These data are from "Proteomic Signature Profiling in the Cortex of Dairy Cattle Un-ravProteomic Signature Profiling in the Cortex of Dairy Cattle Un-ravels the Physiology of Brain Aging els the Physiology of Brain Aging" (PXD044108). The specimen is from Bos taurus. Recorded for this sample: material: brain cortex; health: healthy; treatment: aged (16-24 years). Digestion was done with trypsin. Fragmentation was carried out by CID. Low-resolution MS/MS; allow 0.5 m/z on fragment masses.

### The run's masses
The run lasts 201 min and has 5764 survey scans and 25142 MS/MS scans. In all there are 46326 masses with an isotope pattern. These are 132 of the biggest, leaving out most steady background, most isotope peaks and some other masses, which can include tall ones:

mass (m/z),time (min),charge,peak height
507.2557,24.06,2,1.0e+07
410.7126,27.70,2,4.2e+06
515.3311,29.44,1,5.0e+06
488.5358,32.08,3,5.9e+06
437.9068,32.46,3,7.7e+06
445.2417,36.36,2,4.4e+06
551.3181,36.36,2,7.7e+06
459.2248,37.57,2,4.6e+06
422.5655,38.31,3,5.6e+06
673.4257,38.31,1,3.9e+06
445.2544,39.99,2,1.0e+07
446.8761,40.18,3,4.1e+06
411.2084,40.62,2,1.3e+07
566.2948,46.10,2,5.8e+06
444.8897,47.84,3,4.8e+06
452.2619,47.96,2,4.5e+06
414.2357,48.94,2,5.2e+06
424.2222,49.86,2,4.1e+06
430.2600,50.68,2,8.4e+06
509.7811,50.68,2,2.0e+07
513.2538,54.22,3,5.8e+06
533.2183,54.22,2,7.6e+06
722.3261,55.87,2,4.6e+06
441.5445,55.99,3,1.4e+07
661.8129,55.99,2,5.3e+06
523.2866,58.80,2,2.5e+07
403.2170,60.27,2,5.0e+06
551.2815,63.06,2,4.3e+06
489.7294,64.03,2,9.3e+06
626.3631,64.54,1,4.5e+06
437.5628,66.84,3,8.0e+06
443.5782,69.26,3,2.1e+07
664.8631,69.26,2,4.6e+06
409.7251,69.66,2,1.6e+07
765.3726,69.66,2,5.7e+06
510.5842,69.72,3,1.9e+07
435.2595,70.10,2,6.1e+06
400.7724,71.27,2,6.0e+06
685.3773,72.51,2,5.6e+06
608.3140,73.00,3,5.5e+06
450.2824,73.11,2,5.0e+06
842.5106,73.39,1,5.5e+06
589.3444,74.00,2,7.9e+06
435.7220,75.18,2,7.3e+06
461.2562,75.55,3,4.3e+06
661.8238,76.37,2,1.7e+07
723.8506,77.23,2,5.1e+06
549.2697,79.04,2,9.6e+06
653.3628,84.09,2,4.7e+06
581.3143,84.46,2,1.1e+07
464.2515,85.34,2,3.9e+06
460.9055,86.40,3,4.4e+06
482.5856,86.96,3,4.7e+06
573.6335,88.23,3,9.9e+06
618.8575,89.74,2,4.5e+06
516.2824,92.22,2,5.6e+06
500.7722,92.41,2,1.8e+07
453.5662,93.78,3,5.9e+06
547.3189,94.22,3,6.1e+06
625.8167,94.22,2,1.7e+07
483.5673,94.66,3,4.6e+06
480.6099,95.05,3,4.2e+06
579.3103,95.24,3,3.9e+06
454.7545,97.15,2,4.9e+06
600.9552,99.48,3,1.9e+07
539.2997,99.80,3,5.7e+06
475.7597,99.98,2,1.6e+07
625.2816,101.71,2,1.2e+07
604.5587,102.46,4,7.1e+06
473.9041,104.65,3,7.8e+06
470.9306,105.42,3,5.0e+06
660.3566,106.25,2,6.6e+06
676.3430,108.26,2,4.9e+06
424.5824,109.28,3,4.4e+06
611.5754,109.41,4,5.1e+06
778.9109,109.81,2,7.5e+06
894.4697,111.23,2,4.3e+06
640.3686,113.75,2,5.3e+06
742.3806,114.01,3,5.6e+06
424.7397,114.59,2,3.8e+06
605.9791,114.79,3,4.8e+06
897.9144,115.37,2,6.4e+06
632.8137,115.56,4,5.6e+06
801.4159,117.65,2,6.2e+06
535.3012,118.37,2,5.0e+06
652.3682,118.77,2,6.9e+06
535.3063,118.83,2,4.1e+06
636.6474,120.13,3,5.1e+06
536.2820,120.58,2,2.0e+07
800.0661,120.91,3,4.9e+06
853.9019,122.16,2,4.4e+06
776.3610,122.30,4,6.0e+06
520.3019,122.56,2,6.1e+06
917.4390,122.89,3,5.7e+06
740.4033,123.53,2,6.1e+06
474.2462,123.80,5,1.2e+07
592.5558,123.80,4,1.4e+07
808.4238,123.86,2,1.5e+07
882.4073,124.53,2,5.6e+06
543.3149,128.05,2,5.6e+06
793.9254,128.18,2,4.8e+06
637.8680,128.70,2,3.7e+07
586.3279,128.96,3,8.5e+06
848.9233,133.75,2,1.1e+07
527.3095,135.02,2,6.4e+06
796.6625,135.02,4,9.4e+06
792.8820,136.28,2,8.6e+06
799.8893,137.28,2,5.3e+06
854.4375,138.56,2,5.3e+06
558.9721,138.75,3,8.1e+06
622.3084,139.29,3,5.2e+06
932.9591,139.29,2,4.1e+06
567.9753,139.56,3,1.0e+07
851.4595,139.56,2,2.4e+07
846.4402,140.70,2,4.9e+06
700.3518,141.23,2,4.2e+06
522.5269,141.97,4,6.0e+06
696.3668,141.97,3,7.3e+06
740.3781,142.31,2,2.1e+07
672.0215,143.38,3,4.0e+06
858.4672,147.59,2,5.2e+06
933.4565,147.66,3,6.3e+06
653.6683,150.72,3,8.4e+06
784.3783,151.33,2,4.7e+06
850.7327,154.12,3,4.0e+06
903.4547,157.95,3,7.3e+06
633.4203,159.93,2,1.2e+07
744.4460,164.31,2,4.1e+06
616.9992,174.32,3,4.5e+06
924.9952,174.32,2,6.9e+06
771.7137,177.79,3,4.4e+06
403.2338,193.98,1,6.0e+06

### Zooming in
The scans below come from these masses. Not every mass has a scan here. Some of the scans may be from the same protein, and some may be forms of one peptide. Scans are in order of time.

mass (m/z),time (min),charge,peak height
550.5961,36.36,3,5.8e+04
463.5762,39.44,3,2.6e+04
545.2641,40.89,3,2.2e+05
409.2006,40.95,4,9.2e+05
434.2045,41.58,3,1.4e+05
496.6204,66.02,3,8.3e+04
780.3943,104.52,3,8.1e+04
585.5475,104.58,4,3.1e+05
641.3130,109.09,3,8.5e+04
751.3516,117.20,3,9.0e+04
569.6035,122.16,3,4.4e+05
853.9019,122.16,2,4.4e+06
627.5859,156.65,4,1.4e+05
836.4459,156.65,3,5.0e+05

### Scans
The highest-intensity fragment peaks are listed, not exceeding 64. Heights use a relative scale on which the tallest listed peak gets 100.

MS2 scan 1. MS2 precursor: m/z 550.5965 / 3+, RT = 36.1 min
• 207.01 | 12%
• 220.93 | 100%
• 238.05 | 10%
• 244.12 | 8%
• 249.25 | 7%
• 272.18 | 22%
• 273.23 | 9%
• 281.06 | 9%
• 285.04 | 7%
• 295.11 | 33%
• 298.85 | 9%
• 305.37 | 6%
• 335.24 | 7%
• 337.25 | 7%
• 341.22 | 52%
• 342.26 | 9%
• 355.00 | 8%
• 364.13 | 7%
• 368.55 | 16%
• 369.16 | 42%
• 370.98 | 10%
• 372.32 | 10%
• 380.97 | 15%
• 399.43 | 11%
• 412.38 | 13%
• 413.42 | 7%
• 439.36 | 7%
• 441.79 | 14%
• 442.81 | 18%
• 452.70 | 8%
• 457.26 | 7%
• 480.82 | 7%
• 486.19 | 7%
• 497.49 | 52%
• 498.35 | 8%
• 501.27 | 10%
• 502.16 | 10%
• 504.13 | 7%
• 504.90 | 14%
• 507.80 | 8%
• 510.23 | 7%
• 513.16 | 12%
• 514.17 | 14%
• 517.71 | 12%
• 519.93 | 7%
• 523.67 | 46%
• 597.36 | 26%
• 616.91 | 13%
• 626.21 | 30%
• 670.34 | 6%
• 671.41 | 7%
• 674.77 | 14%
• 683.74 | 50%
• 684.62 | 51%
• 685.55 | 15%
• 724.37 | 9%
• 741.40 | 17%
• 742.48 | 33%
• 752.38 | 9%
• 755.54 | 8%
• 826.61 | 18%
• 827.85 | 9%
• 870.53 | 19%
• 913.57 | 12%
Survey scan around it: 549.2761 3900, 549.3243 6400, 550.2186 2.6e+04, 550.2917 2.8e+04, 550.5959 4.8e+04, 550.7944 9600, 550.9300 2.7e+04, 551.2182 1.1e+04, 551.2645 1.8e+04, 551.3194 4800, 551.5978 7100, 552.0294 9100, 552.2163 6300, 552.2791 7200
Proposed sequence: M[+15.9949]HDSHLSAEEPKPR (almost certain)
Annotation: b4++ (244.12) | y4++ (249.25) | y2 (272.18) | b2 (285.04) | b6++ (369.16) | a3 (372.32) | b8-H2O++ (439.36) | y8++ (457.26) | y4 (497.49) | y4 M+1 (498.35) | y9++ (514.17) | b11-H2O++ or y11-H2O++ (616.91) | y12++ (683.74) | y6 (755.54) | y7 (826.61) | y8 (913.57)

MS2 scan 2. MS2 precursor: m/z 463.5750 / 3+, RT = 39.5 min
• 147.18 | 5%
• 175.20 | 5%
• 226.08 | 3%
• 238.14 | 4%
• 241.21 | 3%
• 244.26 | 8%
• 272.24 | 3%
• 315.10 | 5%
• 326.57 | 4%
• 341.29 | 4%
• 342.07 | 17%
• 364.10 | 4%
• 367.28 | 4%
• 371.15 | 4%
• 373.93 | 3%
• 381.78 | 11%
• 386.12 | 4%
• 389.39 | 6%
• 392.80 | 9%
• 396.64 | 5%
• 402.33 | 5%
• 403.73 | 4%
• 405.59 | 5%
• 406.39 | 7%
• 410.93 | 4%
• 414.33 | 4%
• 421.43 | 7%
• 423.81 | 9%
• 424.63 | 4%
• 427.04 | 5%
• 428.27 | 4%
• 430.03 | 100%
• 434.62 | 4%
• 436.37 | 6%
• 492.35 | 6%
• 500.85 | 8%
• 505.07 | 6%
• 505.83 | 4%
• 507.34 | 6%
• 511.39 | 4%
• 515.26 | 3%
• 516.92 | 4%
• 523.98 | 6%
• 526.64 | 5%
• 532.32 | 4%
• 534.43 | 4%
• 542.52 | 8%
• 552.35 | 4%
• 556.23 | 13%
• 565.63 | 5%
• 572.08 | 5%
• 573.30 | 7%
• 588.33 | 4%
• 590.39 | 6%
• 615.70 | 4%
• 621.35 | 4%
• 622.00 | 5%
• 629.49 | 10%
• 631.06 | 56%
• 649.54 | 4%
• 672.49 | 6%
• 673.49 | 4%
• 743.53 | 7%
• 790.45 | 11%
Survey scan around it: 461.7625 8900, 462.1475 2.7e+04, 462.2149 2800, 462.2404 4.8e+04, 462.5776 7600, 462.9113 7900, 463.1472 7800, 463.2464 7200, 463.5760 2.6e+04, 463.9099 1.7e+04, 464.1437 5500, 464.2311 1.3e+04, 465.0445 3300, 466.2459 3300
Proposed sequence: KMEEKAEEVAPK (almost certain)
Annotation: y1 (147.18) | y2 (244.26) | b3 (389.39) | y4 (414.33) | b7++ (423.81) | y9++ (500.85) | b5-NH3 (629.49) | y11++ (631.06) | y6 (672.49) | y7 (743.53)

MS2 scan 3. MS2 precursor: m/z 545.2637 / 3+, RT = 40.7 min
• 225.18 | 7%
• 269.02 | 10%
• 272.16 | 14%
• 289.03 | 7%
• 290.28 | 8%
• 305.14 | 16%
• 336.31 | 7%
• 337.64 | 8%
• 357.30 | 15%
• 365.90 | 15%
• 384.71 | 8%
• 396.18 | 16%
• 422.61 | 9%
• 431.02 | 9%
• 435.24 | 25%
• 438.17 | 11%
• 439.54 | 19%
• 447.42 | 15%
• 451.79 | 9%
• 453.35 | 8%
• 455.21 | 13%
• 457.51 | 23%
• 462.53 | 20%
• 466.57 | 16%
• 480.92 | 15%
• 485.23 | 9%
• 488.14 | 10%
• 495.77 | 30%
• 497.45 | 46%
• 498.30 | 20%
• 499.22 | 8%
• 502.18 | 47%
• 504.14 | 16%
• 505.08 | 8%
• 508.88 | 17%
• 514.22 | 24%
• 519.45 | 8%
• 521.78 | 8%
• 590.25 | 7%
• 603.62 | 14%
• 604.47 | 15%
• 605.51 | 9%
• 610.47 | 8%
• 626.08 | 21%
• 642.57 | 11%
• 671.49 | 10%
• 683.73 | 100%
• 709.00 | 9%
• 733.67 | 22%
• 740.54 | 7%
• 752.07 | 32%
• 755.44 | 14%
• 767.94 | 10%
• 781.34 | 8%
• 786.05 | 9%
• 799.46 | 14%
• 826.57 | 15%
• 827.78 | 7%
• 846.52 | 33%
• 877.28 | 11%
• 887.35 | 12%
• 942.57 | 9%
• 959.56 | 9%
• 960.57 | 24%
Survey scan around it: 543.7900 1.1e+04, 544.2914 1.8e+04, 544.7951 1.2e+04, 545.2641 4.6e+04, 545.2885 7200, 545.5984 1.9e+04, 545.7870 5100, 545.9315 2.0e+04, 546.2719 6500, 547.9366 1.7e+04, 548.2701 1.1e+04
Relative to scan 1, this peptide measures about 16.00 Da lighter. Recurring here: that scan's y2, y4, y6, y7, y8++, y9++ and y12++. Shifted by that mass: that scan's b2 to 269.02.
Proposed sequence: MHDSHLSAEEPKPR (almost certain)
Annotation: b2 (269.02) | y2 (272.16) | y8++ (457.51) | b9-H2O++ or y13-H2O+++ (495.77) | y4 (497.45) | y4 M+1 (498.30) | y9++ (514.22) | b5-H2O (590.25) | y11++ (626.08) | y12++ (683.73) | y13++ (752.07) | y6 (755.44) | y7 (826.57)

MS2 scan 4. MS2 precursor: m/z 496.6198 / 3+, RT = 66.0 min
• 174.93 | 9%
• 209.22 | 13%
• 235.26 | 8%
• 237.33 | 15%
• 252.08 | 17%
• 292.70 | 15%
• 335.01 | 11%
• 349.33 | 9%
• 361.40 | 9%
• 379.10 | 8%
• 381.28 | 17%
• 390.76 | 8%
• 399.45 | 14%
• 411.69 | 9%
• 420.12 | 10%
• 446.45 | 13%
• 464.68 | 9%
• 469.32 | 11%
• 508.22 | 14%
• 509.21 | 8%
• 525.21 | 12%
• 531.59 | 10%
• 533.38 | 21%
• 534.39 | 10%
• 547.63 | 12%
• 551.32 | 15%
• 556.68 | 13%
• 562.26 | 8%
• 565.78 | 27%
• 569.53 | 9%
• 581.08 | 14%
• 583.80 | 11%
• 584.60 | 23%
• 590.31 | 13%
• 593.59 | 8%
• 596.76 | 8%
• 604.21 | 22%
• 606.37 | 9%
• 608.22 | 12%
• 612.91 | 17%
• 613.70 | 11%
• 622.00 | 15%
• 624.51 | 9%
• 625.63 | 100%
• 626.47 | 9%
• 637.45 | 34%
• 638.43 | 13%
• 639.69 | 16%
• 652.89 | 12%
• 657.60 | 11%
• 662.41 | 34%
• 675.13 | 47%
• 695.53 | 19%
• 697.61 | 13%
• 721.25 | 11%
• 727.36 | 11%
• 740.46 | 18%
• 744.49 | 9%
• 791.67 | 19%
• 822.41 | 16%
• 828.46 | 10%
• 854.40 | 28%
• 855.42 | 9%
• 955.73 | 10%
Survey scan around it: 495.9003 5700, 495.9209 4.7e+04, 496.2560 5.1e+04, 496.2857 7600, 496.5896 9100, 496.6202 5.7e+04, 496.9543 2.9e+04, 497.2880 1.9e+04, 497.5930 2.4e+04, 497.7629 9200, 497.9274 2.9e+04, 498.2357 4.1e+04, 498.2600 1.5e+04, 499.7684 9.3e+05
Proposed sequence: ALRKDIEESSLVK (almost certain)
Annotation: b6++ (349.33) | y4 (446.45) | y5 (533.38) | y5 M+1 (534.39) | b5 (584.60) | b11++ (622.00) | y6 (662.41) | b6 (697.61) | y7 (791.67) | b8 (955.73)

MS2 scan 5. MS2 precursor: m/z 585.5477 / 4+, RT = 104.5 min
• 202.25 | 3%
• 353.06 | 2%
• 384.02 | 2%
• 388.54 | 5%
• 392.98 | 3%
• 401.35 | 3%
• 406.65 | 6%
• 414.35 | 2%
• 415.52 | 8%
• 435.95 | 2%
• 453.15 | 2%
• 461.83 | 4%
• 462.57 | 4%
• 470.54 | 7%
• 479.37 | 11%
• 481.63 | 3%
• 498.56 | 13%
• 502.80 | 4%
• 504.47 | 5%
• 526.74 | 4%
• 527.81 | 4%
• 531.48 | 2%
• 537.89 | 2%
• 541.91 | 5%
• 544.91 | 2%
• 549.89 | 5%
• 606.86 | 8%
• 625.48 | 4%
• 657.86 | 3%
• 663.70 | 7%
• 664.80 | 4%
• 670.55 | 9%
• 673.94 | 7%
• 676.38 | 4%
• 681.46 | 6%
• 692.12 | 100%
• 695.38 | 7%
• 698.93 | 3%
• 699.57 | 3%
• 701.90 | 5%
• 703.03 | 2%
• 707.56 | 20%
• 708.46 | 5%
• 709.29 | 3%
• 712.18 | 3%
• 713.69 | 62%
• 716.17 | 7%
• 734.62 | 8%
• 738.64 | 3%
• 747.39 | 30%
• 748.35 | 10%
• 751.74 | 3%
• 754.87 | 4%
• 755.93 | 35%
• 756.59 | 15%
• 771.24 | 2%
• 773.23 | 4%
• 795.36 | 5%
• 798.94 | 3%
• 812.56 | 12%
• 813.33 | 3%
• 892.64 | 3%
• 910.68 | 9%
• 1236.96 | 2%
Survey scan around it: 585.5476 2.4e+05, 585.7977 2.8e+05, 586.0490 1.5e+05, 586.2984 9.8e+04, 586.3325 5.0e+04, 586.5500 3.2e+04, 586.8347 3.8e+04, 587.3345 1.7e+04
Proposed sequence: SNEKEQIQGLNDRFAGYIEK (more likely than not); SNEKEQLQGLNDRFAGYIEK (less likely)
Annotation, assuming the first: b2 (202.25) | b8++ (479.37) | y10++ (606.86) | y17+++ or b12-NH3++ (670.55) | y12++ (692.12) | y18-H2O+++ (707.56) | y18+++ (713.69) | b6 (716.17) | y13++ (755.93) | y14++ (812.56)

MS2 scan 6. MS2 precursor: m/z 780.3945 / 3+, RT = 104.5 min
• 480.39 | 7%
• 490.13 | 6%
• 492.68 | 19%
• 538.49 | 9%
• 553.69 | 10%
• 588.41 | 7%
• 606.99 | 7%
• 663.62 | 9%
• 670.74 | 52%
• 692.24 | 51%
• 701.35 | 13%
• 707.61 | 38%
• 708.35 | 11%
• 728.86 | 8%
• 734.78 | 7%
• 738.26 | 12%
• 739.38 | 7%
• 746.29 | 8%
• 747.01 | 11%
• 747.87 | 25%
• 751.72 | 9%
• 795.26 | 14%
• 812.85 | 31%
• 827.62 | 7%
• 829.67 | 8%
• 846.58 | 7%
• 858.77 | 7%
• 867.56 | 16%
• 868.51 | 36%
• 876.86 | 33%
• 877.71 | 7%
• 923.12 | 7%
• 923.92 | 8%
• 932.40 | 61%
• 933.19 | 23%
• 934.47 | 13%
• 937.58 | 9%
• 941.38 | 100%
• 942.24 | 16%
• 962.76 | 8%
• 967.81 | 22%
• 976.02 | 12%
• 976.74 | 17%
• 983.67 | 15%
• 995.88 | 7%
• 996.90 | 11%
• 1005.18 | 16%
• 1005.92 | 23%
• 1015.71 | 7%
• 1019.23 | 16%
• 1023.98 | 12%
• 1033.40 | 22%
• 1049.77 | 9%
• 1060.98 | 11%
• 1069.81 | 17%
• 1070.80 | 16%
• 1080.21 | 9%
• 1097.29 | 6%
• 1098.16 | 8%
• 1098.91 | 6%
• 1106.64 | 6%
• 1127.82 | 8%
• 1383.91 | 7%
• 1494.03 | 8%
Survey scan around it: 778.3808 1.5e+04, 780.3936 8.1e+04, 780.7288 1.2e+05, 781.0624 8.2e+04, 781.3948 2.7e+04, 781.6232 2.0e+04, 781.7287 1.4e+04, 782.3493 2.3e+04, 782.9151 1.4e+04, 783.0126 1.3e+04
Proposed sequence: SNEKEQIQGLNDRFAGYIEK (more likely than not); SNEKEQLQGLNDRFAGYIEK (less likely)
Annotation, assuming the first: b5 (588.41) | y10++ (606.99) | y11++ (663.62) | y17+++ (670.74) | y12++ (692.24) | y13-H2O++ (747.01) | y19+++ (751.72) | y14++ (812.85) | y7 (827.62) | y15-H2O++ (867.56) | y15++ (876.86) | y16++ (941.38) | b17++ (976.02) | y8 (983.67) | y17++ (1005.18) | y18++ (1069.81) | b19++ (1097.29)

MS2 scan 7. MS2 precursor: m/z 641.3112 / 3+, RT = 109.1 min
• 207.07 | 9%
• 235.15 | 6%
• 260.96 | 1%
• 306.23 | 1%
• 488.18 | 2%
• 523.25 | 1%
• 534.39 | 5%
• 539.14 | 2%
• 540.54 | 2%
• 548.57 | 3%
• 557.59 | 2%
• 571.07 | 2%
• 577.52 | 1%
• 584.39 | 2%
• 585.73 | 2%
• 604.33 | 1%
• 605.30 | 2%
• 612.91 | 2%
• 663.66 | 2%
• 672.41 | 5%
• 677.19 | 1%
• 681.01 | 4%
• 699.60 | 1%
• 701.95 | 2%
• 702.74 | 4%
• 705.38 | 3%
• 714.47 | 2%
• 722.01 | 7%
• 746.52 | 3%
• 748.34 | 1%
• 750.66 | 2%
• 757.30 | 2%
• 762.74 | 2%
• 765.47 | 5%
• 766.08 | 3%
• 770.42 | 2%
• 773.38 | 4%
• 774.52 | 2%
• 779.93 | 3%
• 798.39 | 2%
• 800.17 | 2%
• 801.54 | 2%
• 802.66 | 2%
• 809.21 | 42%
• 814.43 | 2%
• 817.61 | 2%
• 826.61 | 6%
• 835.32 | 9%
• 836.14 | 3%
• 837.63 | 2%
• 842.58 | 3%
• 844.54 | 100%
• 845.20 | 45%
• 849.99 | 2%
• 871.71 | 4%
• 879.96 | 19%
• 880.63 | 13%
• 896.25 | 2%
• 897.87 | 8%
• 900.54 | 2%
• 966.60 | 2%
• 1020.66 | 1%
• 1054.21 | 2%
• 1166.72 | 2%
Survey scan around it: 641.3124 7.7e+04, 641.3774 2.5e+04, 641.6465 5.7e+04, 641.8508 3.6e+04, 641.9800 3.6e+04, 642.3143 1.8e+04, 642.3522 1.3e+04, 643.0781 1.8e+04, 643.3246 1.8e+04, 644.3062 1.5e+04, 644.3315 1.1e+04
Proposed sequence: YAASSYLSLTDSDWKSK (almost certain)
Annotation: a2 (207.07) | b2 (235.15) | y9++ (540.54) | y12++ (722.01) | y13++ (765.47) | y14++ (809.21) | y15-H2O++ (835.32) | y15++ (844.54) | b15++ (845.20) | y8 (966.60)

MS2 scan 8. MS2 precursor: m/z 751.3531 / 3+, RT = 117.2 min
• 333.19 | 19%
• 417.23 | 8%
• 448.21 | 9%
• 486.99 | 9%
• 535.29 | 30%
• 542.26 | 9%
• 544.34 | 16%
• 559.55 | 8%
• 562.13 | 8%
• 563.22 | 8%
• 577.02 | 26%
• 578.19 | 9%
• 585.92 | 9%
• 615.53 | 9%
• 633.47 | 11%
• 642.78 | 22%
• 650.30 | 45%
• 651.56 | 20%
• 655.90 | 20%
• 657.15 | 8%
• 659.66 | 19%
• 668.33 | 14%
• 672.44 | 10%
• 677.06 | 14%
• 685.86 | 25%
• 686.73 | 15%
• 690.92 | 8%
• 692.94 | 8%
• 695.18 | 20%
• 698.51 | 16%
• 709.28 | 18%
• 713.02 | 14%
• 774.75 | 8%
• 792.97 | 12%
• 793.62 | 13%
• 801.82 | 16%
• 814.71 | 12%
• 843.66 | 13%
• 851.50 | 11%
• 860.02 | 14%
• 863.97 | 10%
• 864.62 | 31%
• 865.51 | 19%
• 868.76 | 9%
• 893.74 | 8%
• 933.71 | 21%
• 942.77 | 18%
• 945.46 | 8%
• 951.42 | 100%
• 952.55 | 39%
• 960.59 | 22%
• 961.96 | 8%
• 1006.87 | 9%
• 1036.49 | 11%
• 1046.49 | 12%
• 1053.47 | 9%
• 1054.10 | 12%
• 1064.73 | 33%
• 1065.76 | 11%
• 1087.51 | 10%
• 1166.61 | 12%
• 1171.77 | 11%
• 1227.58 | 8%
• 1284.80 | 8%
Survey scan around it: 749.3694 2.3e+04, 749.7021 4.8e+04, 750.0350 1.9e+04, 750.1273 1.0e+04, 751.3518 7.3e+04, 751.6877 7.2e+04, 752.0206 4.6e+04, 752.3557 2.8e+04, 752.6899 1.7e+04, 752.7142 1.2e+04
Proposed sequence: QSN[+0.9840]SKYAASSYLSLTDSDWK (about even); Q[+0.9840]SNSKYAASSYLSLTDSDWK (less likely)
Annotation, assuming the first: y2 (333.19) | b8-H2O++ (417.23) | y3 (448.21) | y4 (535.29) | b11-H2O++ (585.92) | y5 (650.30) | b12++ (651.56) | b13-H2O++ (685.86) | b13++ (695.18) | b6 (709.28) | b15-H2O++ (792.97) | b15++ (801.82) | b8 (851.50) | y7 (864.62) | y7 M+1 (865.51) | y8 (951.42) | y8 M+1 (952.55) | b18++ (960.59) | y9-H2O (1046.49) | b19++ or y19-H2O++ (1053.47) | y9 (1064.73) | y9 M+1 (1065.76) | y10 (1227.58)

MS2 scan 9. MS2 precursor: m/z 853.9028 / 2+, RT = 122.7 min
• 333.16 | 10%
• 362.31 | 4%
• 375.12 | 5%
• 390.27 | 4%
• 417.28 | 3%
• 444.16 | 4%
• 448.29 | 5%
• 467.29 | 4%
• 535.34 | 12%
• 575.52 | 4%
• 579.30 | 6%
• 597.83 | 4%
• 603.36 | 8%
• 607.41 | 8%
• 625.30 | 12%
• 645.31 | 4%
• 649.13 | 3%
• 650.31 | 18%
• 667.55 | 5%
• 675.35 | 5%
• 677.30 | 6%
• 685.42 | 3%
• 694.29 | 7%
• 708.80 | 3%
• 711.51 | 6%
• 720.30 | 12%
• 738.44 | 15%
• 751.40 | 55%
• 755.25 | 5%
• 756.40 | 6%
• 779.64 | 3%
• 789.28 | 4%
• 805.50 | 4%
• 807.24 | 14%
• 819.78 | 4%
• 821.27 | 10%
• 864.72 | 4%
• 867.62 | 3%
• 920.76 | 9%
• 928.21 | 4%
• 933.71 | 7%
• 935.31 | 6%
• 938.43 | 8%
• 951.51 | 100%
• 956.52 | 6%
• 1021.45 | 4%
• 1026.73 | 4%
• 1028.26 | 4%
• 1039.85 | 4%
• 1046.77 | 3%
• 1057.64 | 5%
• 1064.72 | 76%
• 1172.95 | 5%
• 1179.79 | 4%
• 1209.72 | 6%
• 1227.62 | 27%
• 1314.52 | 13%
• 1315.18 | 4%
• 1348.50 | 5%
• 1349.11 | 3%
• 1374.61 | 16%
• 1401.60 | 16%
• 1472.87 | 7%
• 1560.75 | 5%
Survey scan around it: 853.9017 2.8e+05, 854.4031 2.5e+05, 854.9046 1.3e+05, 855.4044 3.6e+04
Proposed sequence: YAASSYLSLTDSDWK (almost certain)
Annotation: y2 (333.16) | b4-H2O (375.12) | y3 (448.29) | y4 (535.34) | b6-H2O (625.30) | y5 (650.31) | b7-H2O (738.44) | y6 (751.40) | b7 (756.40) | b9-H2O (938.43) | y8 (951.51) | b9 (956.52) | b10 (1057.64) | y9 (1064.72) | y10-H2O (1209.72) | y10 (1227.62) | y11 (1314.52) | b13 (1374.61) | y12 (1401.60) | y13 (1472.87) | b14 (1560.75)

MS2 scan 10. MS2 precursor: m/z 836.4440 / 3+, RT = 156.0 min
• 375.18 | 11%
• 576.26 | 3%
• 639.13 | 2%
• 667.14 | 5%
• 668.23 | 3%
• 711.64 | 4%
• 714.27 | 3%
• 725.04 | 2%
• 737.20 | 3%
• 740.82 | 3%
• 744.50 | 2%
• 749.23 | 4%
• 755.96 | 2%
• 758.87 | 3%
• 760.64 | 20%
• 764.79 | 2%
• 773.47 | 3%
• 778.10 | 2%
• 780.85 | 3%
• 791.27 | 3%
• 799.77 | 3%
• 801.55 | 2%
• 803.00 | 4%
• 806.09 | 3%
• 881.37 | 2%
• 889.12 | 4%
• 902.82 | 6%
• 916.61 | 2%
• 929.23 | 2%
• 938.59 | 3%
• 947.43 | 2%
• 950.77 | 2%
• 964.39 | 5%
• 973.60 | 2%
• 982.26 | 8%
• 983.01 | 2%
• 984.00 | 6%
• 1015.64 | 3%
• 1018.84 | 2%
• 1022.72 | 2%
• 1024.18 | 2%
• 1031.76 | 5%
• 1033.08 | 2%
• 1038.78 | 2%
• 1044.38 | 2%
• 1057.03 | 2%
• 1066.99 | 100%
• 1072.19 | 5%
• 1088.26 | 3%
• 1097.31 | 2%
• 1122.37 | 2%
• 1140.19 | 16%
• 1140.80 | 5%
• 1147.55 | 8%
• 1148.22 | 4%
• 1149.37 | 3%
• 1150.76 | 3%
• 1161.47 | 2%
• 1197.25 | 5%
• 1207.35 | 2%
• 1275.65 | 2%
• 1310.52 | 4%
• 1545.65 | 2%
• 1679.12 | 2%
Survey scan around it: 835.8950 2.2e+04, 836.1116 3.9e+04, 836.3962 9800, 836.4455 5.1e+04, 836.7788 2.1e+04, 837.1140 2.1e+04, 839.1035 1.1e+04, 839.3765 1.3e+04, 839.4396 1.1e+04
Proposed sequence: NLFPENLVQAC[+57.0215]FQQIQTVTKK as its M+1 isotope (less likely); NLFPENLVQ[+0.9840]AC[+57.0215]FQQIQTVTKK (less likely); NLFPENLVQAC[+57.0215]FQ[+0.9840]QIQTVTKK (less likely); NLFPEN[+0.9840]LVQAC[+57.0215]FQQIQTVTKK (less likely)
Annotation, assuming the first: b3 (375.18) | y5 (576.26) | y19+++ (760.64) | y18++ (1066.99) | y19++ (1140.19)

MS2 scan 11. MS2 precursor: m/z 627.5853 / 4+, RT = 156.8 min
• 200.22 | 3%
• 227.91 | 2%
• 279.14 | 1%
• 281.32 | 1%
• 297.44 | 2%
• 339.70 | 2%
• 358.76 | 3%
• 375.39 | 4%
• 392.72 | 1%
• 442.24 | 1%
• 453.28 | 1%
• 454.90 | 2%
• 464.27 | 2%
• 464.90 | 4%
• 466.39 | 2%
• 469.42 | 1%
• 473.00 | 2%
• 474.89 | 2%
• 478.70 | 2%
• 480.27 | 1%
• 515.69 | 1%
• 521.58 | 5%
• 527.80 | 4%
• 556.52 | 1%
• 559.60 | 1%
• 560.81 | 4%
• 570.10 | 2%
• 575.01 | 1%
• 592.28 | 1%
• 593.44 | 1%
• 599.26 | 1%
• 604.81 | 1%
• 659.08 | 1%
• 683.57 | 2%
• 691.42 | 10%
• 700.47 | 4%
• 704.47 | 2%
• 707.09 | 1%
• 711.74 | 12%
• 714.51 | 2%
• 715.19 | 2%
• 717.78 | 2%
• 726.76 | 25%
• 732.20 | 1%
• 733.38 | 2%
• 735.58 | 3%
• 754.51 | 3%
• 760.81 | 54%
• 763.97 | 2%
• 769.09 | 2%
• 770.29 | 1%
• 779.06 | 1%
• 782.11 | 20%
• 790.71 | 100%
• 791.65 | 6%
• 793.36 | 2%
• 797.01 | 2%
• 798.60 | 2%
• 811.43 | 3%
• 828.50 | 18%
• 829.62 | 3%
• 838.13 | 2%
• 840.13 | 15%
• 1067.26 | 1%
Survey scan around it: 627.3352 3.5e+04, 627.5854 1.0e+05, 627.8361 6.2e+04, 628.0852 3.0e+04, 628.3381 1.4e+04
Proposed sequence: NLFPENLVQAC[+57.0215]FQQIQTVTKK as its M+1 isotope (about even); NLFPENLVQAC[+57.0215]FQ[+0.9840]QIQTVTKK (less likely); NLFPENLVQAC[+57.0215]FQQ[+0.9840]IQTVTKK (less likely)
Annotation, assuming the first: a2 (200.22) | b3 (375.39) | y18+++ (711.74) | y12++ (726.76) | y19+++ (760.81) | y13++ (790.71) | b7-NH3 (811.43) | b7 (828.50) | b7 M+1 (829.62) | y14++ (840.13)

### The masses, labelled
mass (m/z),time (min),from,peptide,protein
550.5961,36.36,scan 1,M[+15.9949]HDSHLSAEEPKPR,SLC1A2
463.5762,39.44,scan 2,KMEEKAEEVAPK,NEFM
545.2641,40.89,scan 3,MHDSHLSAEEPKPR,SLC1A2
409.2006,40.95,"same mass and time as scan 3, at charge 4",MHDSHLSAEEPKPR,SLC1A2
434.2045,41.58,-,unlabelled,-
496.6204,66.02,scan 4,ALRKDIEESSLVK,NEFM
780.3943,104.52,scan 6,SNEKEQIQGLNDRFAGYIEK (I or L uncertain),NEFM
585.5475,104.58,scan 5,SNEKEQIQGLNDRFAGYIEK (I or L uncertain),NEFM
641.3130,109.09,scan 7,YAASSYLSLTDSDWKSK,Ig-like domain-containing protein (A0AAA9TYE7)
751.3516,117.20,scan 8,QSN[+0.9840]SKYAASSYLSLTDSDWK (uncertain),"Ig-like domain-containing protein (A0AAA9TYE7), if the peptide is right"
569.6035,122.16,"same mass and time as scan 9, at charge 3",YAASSYLSLTDSDWK,Ig-like domain-containing protein (A0AAA9TYE7)
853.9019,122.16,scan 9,YAASSYLSLTDSDWK,Ig-like domain-containing protein (A0AAA9TYE7)
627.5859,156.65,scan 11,NLFPENLVQAC[+57.0215]FQQIQTVTKK as its M+1 isotope (only a guess),"SLC1A2, if the peptide is right"
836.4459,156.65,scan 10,NLFPENLVQAC[+57.0215]FQQIQTVTKK as its M+1 isotope (only a guess),"SLC1A2, if the peptide is right"

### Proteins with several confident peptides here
- Scans 2, 4, 5 and 6: 3 peptides of Neurofilament medium polypeptide (NEFM, O77788). These scans cover residues 99-118, 205-217 and 592-603 of its 926 residues.
- Scans 7 and 9: 2 peptides of Ig-like domain-containing protein (A0AAA9TYE7). These scans cover residues 66-82 of its 106 residues. Scan 8 may belong here too.